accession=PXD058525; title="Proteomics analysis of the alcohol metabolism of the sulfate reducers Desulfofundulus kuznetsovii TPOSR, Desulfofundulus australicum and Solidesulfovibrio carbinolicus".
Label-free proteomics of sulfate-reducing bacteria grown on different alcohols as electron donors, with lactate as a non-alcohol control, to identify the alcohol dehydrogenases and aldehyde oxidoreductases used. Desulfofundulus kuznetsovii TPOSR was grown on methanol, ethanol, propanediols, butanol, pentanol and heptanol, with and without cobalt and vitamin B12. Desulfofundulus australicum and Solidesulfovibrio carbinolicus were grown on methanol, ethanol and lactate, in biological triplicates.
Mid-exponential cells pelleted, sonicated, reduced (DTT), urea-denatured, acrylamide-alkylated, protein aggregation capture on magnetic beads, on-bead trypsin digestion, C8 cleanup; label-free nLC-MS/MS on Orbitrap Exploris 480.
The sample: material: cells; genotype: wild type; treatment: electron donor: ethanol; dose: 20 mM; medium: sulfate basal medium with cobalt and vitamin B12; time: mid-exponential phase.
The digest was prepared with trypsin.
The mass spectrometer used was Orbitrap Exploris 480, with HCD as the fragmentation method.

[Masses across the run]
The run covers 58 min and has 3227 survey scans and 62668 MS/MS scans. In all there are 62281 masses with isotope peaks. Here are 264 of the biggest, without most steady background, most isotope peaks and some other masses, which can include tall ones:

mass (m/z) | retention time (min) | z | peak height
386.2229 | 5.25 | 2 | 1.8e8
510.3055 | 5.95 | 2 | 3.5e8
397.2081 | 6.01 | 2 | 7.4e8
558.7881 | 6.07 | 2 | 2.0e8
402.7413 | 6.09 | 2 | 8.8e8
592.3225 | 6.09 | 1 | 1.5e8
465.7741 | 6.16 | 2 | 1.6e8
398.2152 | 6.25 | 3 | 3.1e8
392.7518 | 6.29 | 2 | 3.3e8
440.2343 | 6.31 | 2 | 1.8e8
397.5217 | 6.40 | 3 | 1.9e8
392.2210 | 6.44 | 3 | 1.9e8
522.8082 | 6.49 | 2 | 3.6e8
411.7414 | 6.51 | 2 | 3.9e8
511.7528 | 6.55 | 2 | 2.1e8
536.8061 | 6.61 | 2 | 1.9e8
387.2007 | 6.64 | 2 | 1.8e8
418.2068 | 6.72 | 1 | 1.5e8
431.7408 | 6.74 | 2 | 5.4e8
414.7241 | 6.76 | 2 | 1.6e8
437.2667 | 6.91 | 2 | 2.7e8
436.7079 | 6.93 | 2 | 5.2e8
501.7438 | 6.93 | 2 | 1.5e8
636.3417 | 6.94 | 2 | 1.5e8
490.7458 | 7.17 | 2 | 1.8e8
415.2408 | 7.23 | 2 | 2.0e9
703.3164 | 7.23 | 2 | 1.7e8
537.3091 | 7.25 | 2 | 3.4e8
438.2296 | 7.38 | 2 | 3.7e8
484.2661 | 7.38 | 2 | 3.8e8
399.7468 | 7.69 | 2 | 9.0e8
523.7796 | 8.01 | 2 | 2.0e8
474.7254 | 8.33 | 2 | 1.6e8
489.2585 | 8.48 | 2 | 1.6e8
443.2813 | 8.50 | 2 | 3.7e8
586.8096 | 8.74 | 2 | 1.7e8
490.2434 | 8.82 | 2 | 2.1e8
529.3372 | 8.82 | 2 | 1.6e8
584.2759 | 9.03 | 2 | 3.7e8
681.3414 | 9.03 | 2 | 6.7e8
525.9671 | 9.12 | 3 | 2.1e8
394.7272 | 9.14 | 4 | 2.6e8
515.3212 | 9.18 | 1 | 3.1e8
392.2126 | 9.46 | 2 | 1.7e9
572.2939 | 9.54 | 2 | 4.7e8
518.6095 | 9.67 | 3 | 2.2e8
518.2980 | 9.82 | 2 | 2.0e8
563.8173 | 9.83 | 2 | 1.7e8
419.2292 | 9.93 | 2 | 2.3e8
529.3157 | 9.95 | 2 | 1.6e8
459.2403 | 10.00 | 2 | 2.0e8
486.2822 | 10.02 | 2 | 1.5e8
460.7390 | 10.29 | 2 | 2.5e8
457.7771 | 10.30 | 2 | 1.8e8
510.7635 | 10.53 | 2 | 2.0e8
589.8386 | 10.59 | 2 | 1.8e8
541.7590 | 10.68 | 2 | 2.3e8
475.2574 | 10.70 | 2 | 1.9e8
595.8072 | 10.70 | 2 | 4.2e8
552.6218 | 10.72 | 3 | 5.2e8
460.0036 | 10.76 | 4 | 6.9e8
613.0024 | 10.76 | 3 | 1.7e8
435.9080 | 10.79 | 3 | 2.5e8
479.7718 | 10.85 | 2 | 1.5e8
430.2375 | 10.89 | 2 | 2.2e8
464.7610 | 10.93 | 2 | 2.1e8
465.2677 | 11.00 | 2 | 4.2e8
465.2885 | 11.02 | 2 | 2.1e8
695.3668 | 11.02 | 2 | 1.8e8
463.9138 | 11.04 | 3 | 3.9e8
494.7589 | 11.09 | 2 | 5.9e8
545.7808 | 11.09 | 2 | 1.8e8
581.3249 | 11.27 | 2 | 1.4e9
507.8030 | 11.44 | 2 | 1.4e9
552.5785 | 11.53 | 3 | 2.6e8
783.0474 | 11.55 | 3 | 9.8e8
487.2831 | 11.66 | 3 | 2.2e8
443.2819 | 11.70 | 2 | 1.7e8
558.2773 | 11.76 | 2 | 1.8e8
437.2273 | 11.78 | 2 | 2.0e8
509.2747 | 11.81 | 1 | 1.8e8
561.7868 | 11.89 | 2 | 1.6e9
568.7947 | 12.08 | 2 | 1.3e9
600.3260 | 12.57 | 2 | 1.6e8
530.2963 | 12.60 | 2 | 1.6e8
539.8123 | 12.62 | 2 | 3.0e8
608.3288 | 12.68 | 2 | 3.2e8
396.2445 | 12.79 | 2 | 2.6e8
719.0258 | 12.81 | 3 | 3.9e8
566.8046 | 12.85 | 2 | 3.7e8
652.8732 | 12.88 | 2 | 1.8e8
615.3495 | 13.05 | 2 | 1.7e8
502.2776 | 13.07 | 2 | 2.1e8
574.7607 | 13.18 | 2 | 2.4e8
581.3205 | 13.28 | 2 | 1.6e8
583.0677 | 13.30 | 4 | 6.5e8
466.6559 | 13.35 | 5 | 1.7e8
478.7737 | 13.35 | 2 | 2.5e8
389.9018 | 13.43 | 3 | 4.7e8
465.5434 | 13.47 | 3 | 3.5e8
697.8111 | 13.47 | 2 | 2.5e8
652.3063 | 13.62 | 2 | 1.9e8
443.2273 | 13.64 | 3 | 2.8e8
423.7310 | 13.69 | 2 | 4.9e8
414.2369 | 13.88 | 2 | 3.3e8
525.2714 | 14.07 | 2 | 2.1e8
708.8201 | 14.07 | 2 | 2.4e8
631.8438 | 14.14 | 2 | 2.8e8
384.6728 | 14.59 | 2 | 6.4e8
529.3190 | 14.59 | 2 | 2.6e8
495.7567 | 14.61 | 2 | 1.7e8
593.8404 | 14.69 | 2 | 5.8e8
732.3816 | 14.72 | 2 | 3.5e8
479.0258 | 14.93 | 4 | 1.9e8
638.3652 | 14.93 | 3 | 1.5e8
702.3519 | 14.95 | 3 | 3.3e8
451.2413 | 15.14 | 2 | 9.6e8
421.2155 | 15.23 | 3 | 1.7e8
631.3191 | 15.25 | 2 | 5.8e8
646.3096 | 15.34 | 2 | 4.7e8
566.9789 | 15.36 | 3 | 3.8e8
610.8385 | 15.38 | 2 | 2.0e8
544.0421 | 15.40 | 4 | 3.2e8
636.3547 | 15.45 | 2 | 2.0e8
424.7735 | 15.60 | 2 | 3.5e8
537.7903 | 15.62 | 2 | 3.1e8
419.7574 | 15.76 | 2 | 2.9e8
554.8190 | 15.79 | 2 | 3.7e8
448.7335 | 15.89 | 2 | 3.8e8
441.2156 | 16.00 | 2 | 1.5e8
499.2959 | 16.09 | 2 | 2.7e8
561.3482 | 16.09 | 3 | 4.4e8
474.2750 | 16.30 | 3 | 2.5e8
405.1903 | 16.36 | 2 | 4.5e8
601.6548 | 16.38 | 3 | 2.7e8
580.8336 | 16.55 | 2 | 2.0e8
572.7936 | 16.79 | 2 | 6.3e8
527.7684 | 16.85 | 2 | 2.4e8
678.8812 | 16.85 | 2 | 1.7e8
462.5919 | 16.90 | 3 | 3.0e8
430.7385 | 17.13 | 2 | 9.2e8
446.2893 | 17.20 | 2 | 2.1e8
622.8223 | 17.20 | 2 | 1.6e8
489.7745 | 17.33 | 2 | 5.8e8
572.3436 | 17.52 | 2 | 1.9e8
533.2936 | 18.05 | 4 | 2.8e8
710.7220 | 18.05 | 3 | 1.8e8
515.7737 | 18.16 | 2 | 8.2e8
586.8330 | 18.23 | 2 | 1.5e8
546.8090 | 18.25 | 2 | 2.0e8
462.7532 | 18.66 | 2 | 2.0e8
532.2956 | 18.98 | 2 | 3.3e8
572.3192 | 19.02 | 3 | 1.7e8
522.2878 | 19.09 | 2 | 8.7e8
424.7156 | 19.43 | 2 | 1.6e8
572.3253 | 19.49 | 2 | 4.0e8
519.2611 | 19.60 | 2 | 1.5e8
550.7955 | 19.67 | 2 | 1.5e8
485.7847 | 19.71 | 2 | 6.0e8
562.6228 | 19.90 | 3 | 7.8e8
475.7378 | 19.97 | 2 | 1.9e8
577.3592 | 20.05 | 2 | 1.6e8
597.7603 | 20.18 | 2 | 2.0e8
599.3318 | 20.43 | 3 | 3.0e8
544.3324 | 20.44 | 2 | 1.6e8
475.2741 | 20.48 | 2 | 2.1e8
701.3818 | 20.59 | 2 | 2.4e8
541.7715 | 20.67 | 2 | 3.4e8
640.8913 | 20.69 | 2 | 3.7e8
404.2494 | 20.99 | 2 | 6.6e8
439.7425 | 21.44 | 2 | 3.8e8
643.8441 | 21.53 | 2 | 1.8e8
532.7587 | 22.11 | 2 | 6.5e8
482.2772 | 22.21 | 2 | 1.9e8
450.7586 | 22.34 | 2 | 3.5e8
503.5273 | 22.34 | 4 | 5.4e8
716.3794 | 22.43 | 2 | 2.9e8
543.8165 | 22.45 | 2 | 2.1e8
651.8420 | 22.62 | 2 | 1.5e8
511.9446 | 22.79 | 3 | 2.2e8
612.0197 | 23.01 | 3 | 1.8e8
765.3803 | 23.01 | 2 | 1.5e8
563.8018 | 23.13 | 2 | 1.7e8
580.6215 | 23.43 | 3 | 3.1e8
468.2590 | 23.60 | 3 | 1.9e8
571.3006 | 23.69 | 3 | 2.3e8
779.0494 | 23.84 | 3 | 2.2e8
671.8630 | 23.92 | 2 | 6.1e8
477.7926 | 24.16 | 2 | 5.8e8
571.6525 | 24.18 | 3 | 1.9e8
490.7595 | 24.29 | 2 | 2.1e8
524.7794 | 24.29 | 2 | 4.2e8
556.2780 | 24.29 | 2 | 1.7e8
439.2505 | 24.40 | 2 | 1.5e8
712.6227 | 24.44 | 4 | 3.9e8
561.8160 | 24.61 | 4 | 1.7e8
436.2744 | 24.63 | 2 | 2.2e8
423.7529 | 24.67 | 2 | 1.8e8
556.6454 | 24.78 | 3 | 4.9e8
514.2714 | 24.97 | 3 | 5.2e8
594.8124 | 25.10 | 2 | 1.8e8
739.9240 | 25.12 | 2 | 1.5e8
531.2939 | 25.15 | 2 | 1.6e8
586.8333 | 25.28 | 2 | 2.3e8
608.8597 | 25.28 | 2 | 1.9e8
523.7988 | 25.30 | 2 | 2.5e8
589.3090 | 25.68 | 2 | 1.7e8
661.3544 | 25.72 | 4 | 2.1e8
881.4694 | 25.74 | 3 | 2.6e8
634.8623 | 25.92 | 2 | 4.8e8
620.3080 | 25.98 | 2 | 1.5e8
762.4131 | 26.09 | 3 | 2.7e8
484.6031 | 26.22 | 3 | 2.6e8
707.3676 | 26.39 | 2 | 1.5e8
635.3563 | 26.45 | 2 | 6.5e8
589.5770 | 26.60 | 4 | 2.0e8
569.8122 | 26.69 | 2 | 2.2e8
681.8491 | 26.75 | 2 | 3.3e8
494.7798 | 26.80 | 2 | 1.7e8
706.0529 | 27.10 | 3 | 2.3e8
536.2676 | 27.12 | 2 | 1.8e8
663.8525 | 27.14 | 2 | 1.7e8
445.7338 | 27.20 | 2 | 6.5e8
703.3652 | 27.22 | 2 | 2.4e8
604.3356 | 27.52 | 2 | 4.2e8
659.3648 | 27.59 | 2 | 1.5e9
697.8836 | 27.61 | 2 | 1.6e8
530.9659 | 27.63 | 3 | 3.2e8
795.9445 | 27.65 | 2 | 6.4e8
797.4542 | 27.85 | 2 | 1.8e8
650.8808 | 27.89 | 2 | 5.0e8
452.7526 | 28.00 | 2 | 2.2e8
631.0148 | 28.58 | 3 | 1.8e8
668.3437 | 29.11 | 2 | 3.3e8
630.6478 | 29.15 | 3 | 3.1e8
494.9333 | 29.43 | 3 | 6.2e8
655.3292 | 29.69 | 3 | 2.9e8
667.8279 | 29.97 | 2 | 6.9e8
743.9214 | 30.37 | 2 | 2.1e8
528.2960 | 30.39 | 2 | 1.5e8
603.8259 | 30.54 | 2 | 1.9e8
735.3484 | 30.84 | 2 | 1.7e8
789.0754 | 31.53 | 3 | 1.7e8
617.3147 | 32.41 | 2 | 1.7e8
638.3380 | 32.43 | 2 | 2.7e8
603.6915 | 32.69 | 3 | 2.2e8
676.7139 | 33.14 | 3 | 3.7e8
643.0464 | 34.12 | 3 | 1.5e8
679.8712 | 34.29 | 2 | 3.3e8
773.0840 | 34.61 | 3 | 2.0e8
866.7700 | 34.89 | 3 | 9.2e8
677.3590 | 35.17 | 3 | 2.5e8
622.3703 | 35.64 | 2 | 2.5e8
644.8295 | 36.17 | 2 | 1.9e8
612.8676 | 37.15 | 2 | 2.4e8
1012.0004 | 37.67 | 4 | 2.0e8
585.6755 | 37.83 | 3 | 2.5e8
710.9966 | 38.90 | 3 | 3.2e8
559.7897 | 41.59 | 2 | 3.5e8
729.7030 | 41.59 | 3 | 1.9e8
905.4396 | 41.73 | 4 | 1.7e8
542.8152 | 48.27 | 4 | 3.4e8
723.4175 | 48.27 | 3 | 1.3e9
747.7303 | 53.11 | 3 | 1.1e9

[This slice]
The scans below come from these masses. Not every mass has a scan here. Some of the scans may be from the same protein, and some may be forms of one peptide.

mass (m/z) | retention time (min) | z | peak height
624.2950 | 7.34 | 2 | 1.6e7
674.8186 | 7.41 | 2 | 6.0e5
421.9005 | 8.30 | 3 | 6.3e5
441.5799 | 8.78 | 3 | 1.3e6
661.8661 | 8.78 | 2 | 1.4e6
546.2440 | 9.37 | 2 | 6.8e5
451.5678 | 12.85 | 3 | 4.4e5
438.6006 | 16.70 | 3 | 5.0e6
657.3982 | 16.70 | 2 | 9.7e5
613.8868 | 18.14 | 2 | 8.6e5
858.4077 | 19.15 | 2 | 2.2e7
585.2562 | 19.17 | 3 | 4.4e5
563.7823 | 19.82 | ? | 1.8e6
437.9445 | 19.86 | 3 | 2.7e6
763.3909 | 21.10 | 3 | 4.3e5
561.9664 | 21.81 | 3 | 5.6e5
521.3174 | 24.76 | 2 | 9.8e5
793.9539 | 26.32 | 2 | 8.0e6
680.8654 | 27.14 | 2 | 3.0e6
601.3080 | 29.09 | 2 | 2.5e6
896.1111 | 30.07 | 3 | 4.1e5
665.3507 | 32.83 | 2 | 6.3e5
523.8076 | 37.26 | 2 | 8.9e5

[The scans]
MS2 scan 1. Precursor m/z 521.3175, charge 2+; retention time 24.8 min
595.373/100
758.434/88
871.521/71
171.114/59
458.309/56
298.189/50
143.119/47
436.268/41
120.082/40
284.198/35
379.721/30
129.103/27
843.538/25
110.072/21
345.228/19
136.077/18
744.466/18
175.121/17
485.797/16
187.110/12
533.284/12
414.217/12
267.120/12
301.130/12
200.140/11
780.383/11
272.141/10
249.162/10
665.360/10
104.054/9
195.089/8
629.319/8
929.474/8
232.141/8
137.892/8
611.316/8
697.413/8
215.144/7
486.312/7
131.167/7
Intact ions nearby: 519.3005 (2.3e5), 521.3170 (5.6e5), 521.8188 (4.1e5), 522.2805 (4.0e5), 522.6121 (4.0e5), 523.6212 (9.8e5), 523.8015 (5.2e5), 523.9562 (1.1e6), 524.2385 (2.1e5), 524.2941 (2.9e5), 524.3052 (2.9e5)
Labelled peaks:
175.121: y1
232.141: y2
345.228: y3
458.309: y4
595.373: y5
298.189: y5^2
758.434: y6
379.721: y6^2
871.521: y7
436.268: y7^2
485.797: y8^2
171.114: b2
284.198: b3
697.413: b6
143.119: a2
301.130: internal-YH
414.217: internal-LYH
110.072: H immonium
136.077: Y immonium
Ranking: {"AVLYHLLGR": "99%"}
From: Histidine phosphatase family protein (C3Y92_04535, A0A4P6HHQ6, Solidesulfovibrio carbinolicus)

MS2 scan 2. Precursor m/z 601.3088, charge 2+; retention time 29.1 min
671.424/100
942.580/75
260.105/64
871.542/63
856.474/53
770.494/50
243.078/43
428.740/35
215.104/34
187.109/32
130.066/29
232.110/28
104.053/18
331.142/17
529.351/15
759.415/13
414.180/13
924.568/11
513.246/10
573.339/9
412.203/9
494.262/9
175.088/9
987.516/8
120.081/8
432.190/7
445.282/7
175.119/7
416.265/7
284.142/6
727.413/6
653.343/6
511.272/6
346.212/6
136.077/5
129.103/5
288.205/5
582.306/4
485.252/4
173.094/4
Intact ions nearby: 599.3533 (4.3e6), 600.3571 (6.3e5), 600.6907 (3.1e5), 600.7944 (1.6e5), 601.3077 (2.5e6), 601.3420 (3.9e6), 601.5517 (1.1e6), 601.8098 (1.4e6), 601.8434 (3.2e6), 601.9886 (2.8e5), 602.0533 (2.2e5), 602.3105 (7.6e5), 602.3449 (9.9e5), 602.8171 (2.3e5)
Labelled peaks: nothing assigned
Ranking: no peptide assigned

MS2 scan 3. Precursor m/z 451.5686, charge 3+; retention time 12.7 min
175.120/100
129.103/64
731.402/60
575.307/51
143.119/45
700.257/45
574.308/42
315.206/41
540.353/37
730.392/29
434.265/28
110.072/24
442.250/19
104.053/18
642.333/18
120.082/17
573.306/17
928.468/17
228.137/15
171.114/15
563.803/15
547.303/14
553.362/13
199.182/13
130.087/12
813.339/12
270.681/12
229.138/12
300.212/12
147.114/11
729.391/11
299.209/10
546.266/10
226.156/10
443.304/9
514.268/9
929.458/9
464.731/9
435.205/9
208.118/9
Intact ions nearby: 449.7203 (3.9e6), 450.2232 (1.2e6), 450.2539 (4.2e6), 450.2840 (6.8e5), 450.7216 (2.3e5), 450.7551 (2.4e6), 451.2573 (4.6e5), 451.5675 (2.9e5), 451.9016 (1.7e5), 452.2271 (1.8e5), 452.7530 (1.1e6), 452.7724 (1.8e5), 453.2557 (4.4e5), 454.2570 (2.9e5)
Labelled peaks:
147.114: y1
315.206: y3
443.304: y4
540.353: y5
270.681: y5^2
547.303: y10^2
700.257: b7
813.339: b8
129.103: y1-H2O
130.087: y1-NH3
104.053: M immonium
110.072: H immonium
Ranking: {"GAMHGMDIPKPAK": "99%"}
From: Copper oxidase (C3Y92_03620, A0A4P6HYG7, Solidesulfovibrio carbinolicus)

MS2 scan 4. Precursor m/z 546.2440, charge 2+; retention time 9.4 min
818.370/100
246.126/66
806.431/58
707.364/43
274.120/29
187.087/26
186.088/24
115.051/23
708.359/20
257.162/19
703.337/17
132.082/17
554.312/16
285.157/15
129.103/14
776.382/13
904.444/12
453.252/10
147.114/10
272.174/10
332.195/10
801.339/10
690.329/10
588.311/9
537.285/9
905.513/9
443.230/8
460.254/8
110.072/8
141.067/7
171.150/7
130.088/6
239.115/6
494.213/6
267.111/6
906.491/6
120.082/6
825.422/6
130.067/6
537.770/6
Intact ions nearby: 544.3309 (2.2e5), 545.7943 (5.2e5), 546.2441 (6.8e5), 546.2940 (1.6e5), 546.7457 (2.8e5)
Labelled peaks:
147.114: y1
332.195: y3
460.254: y4
588.311: y5
703.337: y6
818.370: y7
274.120: b2
129.103: y1-H2O
130.088: y1-NH3
257.162: y2-H2O
443.230: y4-NH3
801.339: y7-NH3
494.213: y8-NH3^2
246.126: a2
186.088: internal-QG
Ranking: {"SWDDQQGQK": "99%"}
From: Single-stranded DNA-binding protein (C3Y92_14690, A0A4P6HNZ7, Solidesulfovibrio carbinolicus)

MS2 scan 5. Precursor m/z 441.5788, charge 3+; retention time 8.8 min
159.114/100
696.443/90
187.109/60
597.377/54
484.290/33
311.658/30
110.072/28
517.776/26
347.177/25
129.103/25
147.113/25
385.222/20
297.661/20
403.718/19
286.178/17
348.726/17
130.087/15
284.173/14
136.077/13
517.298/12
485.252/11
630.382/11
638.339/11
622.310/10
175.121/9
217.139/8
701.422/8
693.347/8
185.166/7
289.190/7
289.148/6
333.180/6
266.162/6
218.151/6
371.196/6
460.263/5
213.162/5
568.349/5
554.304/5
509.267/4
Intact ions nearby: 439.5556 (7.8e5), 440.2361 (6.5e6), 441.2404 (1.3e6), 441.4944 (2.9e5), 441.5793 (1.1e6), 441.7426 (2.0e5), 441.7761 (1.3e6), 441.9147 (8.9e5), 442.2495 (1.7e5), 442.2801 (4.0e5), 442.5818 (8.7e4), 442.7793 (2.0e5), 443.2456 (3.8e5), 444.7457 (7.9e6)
Labelled peaks:
147.113: y1
218.151: y2
289.190: y3
517.298: y5
630.382: y6
701.422: y7
485.252: b4
622.310: b5
311.658: b5^2
693.347: b6
347.177: b6^2
403.718: b7^2
460.263: b8^2
517.776: b9^2
129.103: y1-H2O
130.087: y1-NH3
509.267: b9-NH3^2
371.196: internal-IDAA
110.072: H immonium
Ranking: {"QRAEHALIDAAK": "99%"}
From: Histidine phosphatase family protein (C3Y92_04535, A0A4P6HHQ6, Solidesulfovibrio carbinolicus)
Probable co-eluting peptide: SVVLVTHK (2+, m/z 441.78): b2 187.109, y2 284.173, b3 286.178, y3 385.222, y4 484.290, y5 597.377, y6 696.443

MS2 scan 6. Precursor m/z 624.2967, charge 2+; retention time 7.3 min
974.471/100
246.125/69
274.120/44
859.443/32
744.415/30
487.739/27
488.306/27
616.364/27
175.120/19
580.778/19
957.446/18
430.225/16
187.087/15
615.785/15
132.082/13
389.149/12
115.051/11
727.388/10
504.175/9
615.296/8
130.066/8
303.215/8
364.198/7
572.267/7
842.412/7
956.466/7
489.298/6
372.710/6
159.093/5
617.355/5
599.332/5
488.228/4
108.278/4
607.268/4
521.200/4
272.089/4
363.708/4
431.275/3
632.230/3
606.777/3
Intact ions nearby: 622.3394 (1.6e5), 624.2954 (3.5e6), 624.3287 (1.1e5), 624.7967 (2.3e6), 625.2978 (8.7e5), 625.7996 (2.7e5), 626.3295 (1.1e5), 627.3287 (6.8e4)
Against scan 4, the neutral mass is about 156.11 Da heavier. The peaks in common include that scan's b2. Shifted by that mass: scan 4's y1 to 303.215 (y2 here), y5 to 744.415 (y6 here), y6 to 859.443 (y7 here), y7 to 974.471 (y8 here).
Labelled peaks:
175.120: y1
303.215: y2
431.275: y3
744.415: y6
372.710: y6^2
859.443: y7
430.225: y7^2
974.471: y8
487.739: y8^2
580.778: y9^2
274.120: b2
389.149: b3
504.175: b4
632.230: b5
599.332: y5-NH3
727.388: y6-NH3
364.198: y6-NH3^2
842.412: y7-NH3
956.466: y8-H2O
957.446: y8-NH3
572.267: y9-NH3^2
246.125: a2
615.785: precursor-NH3^2
159.093: W immonium
Ranking: {"SWDDQQGQKR": "99%"}
From: Single-stranded DNA-binding protein (C3Y92_14690, A0A4P6HNZ7, Solidesulfovibrio carbinolicus)

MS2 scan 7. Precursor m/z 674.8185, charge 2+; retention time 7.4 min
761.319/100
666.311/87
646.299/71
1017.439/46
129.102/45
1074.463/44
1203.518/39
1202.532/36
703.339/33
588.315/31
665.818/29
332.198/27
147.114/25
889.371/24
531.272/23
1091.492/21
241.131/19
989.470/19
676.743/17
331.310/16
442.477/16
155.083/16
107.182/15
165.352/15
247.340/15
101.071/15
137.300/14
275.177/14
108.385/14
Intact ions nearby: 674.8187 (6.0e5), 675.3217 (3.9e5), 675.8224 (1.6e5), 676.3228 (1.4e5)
Against scan 4, the neutral mass is about 257.15 Da heavier. Shared peaks include that scan's y1, y3, y5 and y6. Moved by the same mass: that scan's b2 to 531.272 (b4 here).
Labelled peaks:
147.114: y1
275.177: y2
332.198: y3
588.315: y5
703.339: y6
1091.492: y9
531.272: b4
646.299: b5
761.319: b6
889.371: b7
1017.439: b8
1074.463: b9
1202.532: b10
129.102: y1-H2O
241.131: b2-NH3
665.818: precursor-H2O^2
666.311: precursor-NH3^2
101.071: Q immonium
Ranking: {"TRSWDDQQGQK": "99%"}
From: Single-stranded DNA-binding protein (C3Y92_14690, A0A4P6HNZ7, Solidesulfovibrio carbinolicus)

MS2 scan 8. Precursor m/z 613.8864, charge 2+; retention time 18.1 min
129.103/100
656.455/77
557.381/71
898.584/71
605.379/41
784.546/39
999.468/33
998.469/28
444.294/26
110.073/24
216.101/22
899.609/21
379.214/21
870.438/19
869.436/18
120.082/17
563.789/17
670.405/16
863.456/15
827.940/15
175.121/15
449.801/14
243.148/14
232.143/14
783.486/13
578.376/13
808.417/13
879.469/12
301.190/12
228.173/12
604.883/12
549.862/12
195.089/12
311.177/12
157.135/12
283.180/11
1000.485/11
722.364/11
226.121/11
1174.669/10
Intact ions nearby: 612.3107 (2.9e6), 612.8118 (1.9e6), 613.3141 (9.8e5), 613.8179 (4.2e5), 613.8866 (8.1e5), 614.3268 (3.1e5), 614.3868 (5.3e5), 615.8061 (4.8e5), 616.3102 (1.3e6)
Labelled peaks:
175.121: y1
232.143: y2
444.294: y4
557.381: y5
656.455: y6
784.546: y7
898.584: y8
449.801: y8^2
549.862: y10^2
578.376: y11^2
216.101: b3
670.405: b7
783.486: b8
311.177: b4-H2O
604.883: precursor-H2O^2
605.379: precursor-NH3^2
228.173: internal-KV
243.148: internal-NK
Ranking: {"AGSINKVILVGR": "99%"}
From: Single-stranded DNA-binding protein (C3Y92_14690, A0A4P6HNZ7, Solidesulfovibrio carbinolicus)

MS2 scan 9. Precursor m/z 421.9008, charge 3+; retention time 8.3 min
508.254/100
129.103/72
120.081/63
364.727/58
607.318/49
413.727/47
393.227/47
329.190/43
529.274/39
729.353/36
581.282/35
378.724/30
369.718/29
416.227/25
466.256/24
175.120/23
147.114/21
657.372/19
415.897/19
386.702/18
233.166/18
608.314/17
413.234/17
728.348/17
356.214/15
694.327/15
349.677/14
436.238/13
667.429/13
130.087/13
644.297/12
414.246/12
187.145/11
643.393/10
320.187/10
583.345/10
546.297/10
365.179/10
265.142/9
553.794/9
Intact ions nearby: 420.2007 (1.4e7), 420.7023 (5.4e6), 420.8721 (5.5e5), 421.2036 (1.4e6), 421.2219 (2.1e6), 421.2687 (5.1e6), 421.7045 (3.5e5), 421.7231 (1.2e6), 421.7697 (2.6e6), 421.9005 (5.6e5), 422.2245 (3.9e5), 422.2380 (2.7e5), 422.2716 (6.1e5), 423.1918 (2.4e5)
Labelled peaks: nothing assigned
Ranking: no reliable match

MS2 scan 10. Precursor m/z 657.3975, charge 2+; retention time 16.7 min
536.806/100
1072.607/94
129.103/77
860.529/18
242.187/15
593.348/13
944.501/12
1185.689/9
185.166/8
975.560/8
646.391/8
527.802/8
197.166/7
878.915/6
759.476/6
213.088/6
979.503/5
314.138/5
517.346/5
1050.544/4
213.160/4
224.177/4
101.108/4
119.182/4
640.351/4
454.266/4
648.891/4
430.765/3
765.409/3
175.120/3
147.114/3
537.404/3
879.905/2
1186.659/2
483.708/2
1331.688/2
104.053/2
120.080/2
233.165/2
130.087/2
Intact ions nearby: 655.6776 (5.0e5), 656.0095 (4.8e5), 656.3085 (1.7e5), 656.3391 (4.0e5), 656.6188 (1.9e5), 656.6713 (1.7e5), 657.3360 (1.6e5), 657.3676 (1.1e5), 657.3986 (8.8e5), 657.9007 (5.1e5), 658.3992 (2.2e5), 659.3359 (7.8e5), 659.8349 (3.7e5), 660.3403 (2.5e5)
Labelled peaks:
147.114: y1
517.346: y4
646.391: y5
759.476: y6
860.529: y7
430.765: y7^2
975.560: y8
1072.607: y9
536.806: y9^2
1185.689: y10
593.348: y10^2
242.187: b2
454.266: b4
129.103: y1-H2O
130.087: y1-NH3
527.802: y9-H2O^2
224.177: b2-H2O
101.108: a1
213.088: internal-PD
314.138: internal-PDT
Ranking: {"KLPDTLETLRK": "99%"}
From: AI-2E family transporter (C3Y92_06715, A0A4P6HIG7, Solidesulfovibrio carbinolicus)

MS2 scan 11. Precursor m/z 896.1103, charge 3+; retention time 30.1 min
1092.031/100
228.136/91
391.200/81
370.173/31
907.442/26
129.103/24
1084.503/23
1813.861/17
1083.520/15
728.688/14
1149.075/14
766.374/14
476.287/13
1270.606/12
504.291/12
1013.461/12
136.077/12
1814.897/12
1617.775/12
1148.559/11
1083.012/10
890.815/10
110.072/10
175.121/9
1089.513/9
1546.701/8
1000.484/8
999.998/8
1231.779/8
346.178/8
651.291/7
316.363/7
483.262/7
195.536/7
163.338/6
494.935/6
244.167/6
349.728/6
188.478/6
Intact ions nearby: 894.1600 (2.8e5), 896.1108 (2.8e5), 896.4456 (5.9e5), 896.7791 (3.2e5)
Labelled peaks:
175.121: y1
1013.461: y8
1084.503: y9
1270.606: y11
1546.701: y13
1617.775: y14
1813.861: y16
907.442: y16^2
999.998: y18^2
1092.031: y20^2
1148.559: y21^2
228.136: b2
391.200: b3
504.291: b4
1083.012: y20-H2O^2
1083.520: y20-NH3^2
476.287: a4
370.173: internal-PSGQ
136.077: Y immonium
Ranking: {"LNYLPSGQPVAEFSVATDESYKDR": "90%"}
From: Single-stranded DNA-binding protein (C3Y92_14690, A0A4P6HNZ7, Solidesulfovibrio carbinolicus)

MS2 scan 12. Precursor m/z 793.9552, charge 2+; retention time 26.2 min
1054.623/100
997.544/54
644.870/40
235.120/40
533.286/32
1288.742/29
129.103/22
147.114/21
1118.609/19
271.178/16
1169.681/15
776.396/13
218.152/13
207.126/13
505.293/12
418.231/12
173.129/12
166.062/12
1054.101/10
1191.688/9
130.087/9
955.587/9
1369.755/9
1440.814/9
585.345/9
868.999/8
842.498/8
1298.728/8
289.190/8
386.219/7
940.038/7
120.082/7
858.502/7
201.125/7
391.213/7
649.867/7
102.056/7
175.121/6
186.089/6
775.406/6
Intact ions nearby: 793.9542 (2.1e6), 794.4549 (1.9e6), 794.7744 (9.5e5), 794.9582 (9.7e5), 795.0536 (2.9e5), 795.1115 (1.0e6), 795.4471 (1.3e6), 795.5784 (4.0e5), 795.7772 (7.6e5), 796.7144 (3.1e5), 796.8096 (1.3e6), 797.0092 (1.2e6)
Labelled peaks:
147.114: y1
218.152: y2
289.190: y3
418.231: y4
858.502: y8
1054.623: y10
1191.688: y11
1288.742: y12
644.870: y12^2
186.089: b3
533.286: b6
842.498: b9
955.587: b10
1169.681: b12
585.345: b12^2
1298.728: b13
649.867: b13^2
1369.755: b14
129.103: y1-H2O
130.087: y1-NH3
201.125: y2-NH3
271.178: y3-H2O
1440.814: y14-H2O
505.293: a6
207.126: internal-PH-CO
235.120: internal-PH
102.056: E immonium
Ranking: {"AGGLPHPVLLVDEAAK": "99%"}
From: ATP synthase subunit a (atpB, A0A4P6HHW8, Solidesulfovibrio carbinolicus)

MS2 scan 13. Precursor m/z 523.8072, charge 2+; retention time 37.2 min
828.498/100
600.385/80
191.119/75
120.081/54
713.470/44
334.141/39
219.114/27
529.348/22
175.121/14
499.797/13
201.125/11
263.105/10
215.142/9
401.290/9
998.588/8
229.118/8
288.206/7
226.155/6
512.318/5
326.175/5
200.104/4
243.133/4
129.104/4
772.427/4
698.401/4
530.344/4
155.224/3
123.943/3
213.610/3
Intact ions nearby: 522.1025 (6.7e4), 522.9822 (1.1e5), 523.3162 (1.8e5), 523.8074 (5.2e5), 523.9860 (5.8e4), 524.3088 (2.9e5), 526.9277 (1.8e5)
Labelled peaks:
175.121: y1
288.206: y2
401.290: y3
529.348: y4
600.385: y5
713.470: y6
828.498: y7
219.114: b2
334.141: b3
512.318: y4-NH3
191.119: a2
200.104: internal-AQ
201.125: internal-DI-CO
229.118: internal-DI
263.105: internal-FD
120.081: F immonium
Ranking: {"AFDIAQILR": "99%"}
From: AI-2E family transporter (C3Y92_06715, A0A4P6HIG7, Solidesulfovibrio carbinolicus)

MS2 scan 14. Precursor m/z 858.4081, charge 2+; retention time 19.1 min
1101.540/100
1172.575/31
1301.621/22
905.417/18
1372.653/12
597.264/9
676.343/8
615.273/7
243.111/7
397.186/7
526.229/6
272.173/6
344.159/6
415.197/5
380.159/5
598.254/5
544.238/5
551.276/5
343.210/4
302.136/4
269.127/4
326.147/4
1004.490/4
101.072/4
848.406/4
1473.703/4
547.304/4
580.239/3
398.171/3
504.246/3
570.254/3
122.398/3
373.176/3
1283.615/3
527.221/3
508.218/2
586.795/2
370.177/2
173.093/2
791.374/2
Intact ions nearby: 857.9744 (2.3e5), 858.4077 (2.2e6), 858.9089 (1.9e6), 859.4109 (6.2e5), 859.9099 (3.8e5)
Labelled peaks:
272.173: y2
343.210: y3
547.304: y5
676.343: y6
791.374: y7
848.406: y8
905.417: y9
1004.490: y10
1101.540: y11
551.276: y11^2
1172.575: y12
586.795: y12^2
1301.621: y13
1372.653: y14
1473.703: y15
243.111: b3
344.159: b4
415.197: b5
544.238: b6
615.273: b7
1283.615: y13-H2O
326.147: b4-H2O
397.186: b5-H2O
398.171: b5-NH3
526.229: b6-H2O
527.221: b6-NH3
597.264: b7-H2O
598.254: b7-NH3
173.093: internal-TA
302.136: internal-TAE
373.176: internal-TAEA
101.072: Q immonium
Ranking: {"GGQTAEAPVGGDEGFAPR": "99%"}
From: Single-stranded DNA-binding protein (C3Y92_14690, A0A4P6HNZ7, Solidesulfovibrio carbinolicus)

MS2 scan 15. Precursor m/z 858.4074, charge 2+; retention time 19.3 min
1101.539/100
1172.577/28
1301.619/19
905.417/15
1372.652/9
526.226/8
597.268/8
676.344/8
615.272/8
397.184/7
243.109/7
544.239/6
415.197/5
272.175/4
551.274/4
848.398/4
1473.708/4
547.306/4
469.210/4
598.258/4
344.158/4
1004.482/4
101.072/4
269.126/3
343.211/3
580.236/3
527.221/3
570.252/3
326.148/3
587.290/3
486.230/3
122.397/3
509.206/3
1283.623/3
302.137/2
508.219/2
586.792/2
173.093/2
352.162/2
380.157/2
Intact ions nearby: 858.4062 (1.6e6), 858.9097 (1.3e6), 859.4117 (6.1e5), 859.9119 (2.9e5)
The same precursor as scan 14 and at about the same time. The peaks in common include that scan's y10, y11, y11^2, y12, y12^2, y13, y14 and y15.
Labelled peaks:
272.175: y2
343.211: y3
547.306: y5
676.344: y6
848.398: y8
905.417: y9
1004.482: y10
1101.539: y11
551.274: y11^2
1172.577: y12
586.792: y12^2
1301.619: y13
1372.652: y14
1473.708: y15
243.109: b3
344.158: b4
415.197: b5
544.239: b6
615.272: b7
1283.623: y13-H2O
326.148: b4-H2O
397.184: b5-H2O
526.226: b6-H2O
597.268: b7-H2O
598.258: b7-NH3
173.093: internal-TA
302.137: internal-TAE
101.072: Q immonium
587.290: y12^2 13C
Ranking: {"GGQTAEAPVGGDEGFAPR": "99%"}
From: Single-stranded DNA-binding protein (C3Y92_14690, A0A4P6HNZ7, Solidesulfovibrio carbinolicus)

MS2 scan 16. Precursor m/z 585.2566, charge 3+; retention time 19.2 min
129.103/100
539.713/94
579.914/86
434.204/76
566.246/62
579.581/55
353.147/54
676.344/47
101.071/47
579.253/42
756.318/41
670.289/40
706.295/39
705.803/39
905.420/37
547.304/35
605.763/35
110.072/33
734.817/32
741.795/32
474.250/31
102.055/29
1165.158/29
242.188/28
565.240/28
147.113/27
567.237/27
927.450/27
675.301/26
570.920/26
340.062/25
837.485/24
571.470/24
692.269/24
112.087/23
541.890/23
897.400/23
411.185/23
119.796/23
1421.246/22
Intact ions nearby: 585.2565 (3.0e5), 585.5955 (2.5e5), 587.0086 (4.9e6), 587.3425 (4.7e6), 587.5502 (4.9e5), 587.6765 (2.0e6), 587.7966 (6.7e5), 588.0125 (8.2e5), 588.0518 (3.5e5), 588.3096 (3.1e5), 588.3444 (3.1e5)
Labelled peaks:
547.304: y5
676.344: y6
905.420: y9
670.289: y13^2
705.803: y14^2
756.318: y15^2
566.246: y17^3
579.253: precursor-H2O^3
579.581: precursor-NH3^3
101.071: Q immonium
102.055: E immonium
112.087: R-NH3 immonium
579.914: precursor-NH3^3 13C
Ranking: {"GGQTAEAPVGGDEGFAPR and a calcium ion in place of two protons (+37.947 Da), position not fixed by the fragments": "40%", "something else": "60%"}
From: Single-stranded DNA-binding protein (C3Y92_14690, A0A4P6HNZ7, Solidesulfovibrio carbinolicus), if the peptide is right

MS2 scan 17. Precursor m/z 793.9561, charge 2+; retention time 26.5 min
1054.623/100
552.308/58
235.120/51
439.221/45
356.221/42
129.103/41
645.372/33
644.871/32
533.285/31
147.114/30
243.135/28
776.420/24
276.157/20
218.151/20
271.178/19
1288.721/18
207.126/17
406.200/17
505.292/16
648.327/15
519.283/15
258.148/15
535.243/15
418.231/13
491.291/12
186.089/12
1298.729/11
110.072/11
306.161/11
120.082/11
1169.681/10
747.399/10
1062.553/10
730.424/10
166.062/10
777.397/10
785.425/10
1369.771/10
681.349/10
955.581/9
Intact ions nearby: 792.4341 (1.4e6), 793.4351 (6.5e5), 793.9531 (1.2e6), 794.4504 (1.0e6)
The same precursor as scan 12 and at about the same time. The peaks in common include scan 12's b13, b14, y1, y2, y4, y10, y12 and y12^2.
Labelled peaks:
147.114: y1
218.151: y2
418.231: y4
1054.623: y10
1288.721: y12
644.871: y12^2
186.089: b3
533.285: b6
955.581: b10
1169.681: b12
1298.729: b13
1369.771: b14
129.103: y1-H2O
271.178: y3-H2O
505.292: a6
110.072: H immonium
645.372: y12^2 13C
Ranking: {"AGGLPHPVLLVDEAAK": "99%"}
From: ATP synthase subunit a (atpB, A0A4P6HHW8, Solidesulfovibrio carbinolicus)

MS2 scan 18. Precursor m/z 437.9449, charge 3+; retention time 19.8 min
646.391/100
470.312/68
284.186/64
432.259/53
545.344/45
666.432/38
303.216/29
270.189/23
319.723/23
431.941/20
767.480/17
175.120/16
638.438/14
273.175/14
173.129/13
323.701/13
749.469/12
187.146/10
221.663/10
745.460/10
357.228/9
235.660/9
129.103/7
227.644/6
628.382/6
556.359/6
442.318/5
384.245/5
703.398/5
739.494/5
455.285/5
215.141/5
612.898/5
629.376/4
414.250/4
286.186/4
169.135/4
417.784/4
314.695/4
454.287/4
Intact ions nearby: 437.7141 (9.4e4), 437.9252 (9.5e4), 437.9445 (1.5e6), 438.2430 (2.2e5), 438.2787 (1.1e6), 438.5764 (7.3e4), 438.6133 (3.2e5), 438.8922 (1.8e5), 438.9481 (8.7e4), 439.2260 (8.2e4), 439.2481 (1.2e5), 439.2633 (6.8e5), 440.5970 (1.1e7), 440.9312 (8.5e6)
Labelled peaks:
175.120: y1
303.216: y2
432.259: y3
545.344: y4
273.175: y4^2
646.391: y5
323.701: y5^2
745.460: y6
556.359: y9^2
612.898: y10^2
357.228: b3
470.312: b4
235.660: b4^2
284.186: b5^2
666.432: b6
767.480: b7
384.245: b7^2
286.186: y2-NH3
414.250: y3-H2O
628.382: y5-H2O
314.695: y5-H2O^2
749.469: b7-H2O
173.129: a2
442.318: a4
638.438: a6
431.941: precursor-H2O^3
187.146: internal-TL-CO
215.141: internal-TL
Ranking: {"SLRLPVTLEKR": "99%"}
From: Histidine phosphatase family protein (C3Y92_04535, A0A4P6HHQ6, Solidesulfovibrio carbinolicus)

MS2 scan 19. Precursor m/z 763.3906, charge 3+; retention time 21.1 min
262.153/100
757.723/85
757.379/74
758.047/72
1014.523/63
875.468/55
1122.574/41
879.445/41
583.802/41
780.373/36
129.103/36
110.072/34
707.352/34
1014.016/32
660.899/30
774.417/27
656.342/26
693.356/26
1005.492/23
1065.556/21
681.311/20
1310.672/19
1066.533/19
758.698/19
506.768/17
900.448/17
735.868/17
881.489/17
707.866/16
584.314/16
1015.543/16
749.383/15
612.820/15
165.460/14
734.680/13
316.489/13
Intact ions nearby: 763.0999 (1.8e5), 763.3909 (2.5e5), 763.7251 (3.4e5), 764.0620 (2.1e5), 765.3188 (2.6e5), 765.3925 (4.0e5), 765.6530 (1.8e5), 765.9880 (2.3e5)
Labelled peaks:
262.153: y2
774.417: y7
875.468: y8
506.768: y9^2
583.802: y11^2
1310.672: y13
1066.533: y20^2
681.311: b5
780.373: b6
879.445: b7
1065.556: b9
1122.574: b10
707.352: b13^2
1014.016: b19^2
1005.492: b19-NH3^2
757.379: precursor-H2O^3
757.723: precursor-NH3^3
110.072: H immonium
1014.523: b19^2 13C
Ranking: {"RYMTEVVVSGPGHTVQGLDSR": "99%"}
From: Single-stranded DNA-binding protein (C3Y92_14690, A0A4P6HNZ7, Solidesulfovibrio carbinolicus)

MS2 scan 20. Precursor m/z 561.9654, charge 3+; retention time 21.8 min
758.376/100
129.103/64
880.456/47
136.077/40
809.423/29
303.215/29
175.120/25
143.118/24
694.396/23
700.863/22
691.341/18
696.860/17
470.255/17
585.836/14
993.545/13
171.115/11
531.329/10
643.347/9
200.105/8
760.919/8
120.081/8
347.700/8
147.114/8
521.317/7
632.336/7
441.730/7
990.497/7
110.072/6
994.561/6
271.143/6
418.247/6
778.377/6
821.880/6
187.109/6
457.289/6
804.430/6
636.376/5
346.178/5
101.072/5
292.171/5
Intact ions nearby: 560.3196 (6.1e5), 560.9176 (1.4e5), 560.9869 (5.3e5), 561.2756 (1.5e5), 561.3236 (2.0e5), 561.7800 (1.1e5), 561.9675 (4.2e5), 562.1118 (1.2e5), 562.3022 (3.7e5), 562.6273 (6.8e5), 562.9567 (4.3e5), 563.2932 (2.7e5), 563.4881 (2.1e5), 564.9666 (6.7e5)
Labelled peaks:
175.120: y1
303.215: y2
418.247: y3
531.329: y4
694.396: y5
347.700: y5^2
809.423: y6
880.456: y7
993.545: y8
632.336: y11^2
696.860: y12^2
760.919: y13^2
292.171: b2
691.341: b6
346.178: b6^2
804.430: b7
990.497: b9
200.105: internal-AQ
271.143: internal-AAQ
101.072: Q immonium
136.077: Y immonium
Ranking: {"YKEAAQIADYIDKR": "99%"}
From: Ancillary SecYEG translocon subunit/Cell division coordinator CpoB TPR domain-containing protein (C3Y92_06280, A0A4P6HII3, Solidesulfovibrio carbinolicus)

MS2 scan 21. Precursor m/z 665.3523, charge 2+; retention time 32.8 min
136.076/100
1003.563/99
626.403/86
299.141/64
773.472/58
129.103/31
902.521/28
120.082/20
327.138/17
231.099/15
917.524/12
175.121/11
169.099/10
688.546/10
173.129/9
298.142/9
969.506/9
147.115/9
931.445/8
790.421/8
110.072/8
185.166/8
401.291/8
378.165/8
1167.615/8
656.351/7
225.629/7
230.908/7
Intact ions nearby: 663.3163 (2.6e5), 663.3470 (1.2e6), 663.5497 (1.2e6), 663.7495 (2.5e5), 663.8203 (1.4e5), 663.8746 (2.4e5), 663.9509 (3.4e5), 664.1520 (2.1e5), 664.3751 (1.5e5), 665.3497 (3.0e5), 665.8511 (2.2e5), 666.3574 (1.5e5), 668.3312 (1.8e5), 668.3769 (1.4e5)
Labelled peaks:
175.121: y1
401.291: y3
626.403: y5
773.472: y6
902.521: y7
1003.563: y8
327.138: b2
299.141: a2
656.351: precursor-H2O^2
231.099: internal-TE
120.082: F immonium
136.076: Y immonium
Ranking: {"YYTEFPQILR": "99%"}
From: Ancillary SecYEG translocon subunit/Cell division coordinator CpoB TPR domain-containing protein (C3Y92_06280, A0A4P6HII3, Solidesulfovibrio carbinolicus)

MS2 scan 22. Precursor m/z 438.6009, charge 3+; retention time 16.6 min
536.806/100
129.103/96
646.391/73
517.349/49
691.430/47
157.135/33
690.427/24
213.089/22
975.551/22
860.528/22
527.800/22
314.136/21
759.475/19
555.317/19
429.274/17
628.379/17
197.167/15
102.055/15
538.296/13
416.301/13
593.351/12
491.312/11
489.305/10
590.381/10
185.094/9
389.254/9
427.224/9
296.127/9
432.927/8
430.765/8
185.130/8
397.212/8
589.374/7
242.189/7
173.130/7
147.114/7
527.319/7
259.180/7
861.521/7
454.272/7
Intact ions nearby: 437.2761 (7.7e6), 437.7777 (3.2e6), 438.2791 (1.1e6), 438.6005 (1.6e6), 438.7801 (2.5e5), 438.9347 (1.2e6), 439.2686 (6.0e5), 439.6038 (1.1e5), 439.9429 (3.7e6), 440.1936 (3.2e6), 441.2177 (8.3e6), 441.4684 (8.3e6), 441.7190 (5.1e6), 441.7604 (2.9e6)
The same neutral mass as scan 10, in a different charge state and at about the same time. Shared peaks include scan 10's y4, y5, y6, y7, y7^2, y8, y9^2 and y10^2.
Labelled peaks:
147.114: y1
416.301: y3
517.349: y4
259.180: y4^2
646.391: y5
759.475: y6
860.528: y7
430.765: y7^2
975.551: y8
536.806: y9^2
593.351: y10^2
242.189: b2
454.272: b4
555.317: b5
129.103: y1-H2O
628.379: y5-H2O
527.800: y9-H2O^2
538.296: b5-NH3
527.319: a5
432.927: precursor-NH3^3
185.094: internal-PD-CO
213.089: internal-PD
296.127: internal-PDT-H2O
314.136: internal-PDT
427.224: internal-LPDT
102.055: E immonium
Ranking: {"KLPDTLETLRK": "99%"}
From: AI-2E family transporter (C3Y92_06715, A0A4P6HIG7, Solidesulfovibrio carbinolicus)

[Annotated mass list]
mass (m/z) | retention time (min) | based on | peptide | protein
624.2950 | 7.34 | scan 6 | SWDDQQGQKR | Single-stranded DNA-binding protein (A0A4P6HNZ7)
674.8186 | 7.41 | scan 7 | TRSWDDQQGQK | Single-stranded DNA-binding protein (A0A4P6HNZ7)
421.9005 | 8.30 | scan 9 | unlabelled | -
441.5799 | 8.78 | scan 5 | QRAEHALIDAAK | Histidine phosphatase family protein (A0A4P6HHQ6)
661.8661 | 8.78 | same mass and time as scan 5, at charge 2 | QRAEHALIDAAK | Histidine phosphatase family protein (A0A4P6HHQ6)
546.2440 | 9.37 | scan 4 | SWDDQQGQK | Single-stranded DNA-binding protein (A0A4P6HNZ7)
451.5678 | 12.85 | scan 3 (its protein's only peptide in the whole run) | GAMHGMDIPKPAK | Copper oxidase (A0A4P6HYG7) (rests on one peptide)
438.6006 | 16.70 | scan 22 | KLPDTLETLRK | AI-2E family transporter (A0A4P6HIG7)
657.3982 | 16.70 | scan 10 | KLPDTLETLRK | AI-2E family transporter (A0A4P6HIG7)
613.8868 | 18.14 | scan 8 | AGSINKVILVGR | Single-stranded DNA-binding protein (A0A4P6HNZ7)
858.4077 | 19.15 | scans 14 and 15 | GGQTAEAPVGGDEGFAPR | Single-stranded DNA-binding protein (A0A4P6HNZ7)
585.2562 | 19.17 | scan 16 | GGQTAEAPVGGDEGFAPR, carrying a calcium ion in place of two protons (+37.947 Da) at an undetermined site (only a guess) | Single-stranded DNA-binding protein (A0A4P6HNZ7), if the peptide is right
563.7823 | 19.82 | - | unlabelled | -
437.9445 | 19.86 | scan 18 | SLRLPVTLEKR | Histidine phosphatase family protein (A0A4P6HHQ6)
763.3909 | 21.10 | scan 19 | RYMTEVVVSGPGHTVQGLDSR | Single-stranded DNA-binding protein (A0A4P6HNZ7)
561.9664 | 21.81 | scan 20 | YKEAAQIADYIDKR | Ancillary SecYEG translocon subunit/Cell division coordinator CpoB TPR domain-containing protein (A0A4P6HII3)
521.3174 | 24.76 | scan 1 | AVLYHLLGR | Histidine phosphatase family protein (A0A4P6HHQ6)
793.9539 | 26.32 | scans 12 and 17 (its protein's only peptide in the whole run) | AGGLPHPVLLVDEAAK | atpB (rests on one peptide)
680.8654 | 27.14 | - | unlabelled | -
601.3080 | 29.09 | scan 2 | unlabelled | -
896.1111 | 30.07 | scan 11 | LNYLPSGQPVAEFSVATDESYKDR | Single-stranded DNA-binding protein (A0A4P6HNZ7)
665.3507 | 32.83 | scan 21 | YYTEFPQILR | Ancillary SecYEG translocon subunit/Cell division coordinator CpoB TPR domain-containing protein (A0A4P6HII3)
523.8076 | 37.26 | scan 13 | AFDIAQILR | AI-2E family transporter (A0A4P6HIG7)

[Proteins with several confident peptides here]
- Scans 1, 5 and 18: 3 peptides of Histidine phosphatase family protein (C3Y92_04535, A0A4P6HHQ6, Solidesulfovibrio carbinolicus). These scans cover residues 71-81, 126-137 and 155-163 of its 200 residues.
- Scans 4, 6, 7, 8, 11, 14, 15 and 19: 7 peptides of Single-stranded DNA-binding protein (C3Y92_14690, A0A4P6HNZ7, Solidesulfovibrio carbinolicus). These scans cover residues 2-13, 20-43 and 84-133 of its 198 residues. Scan 16 may belong here too.
- Scans 10, 13 and 22: 2 peptides of AI-2E family transporter (C3Y92_06715, A0A4P6HIG7, Solidesulfovibrio carbinolicus). These scans cover residues 2-10 and 98-108 of its 371 residues.
- Scans 20 and 21: 2 peptides of Ancillary SecYEG translocon subunit/Cell division coordinator CpoB TPR domain-containing protein (C3Y92_06280, A0A4P6HII3, Solidesulfovibrio carbinolicus). These scans cover residues 501-514 and 518-527 of its 978 residues.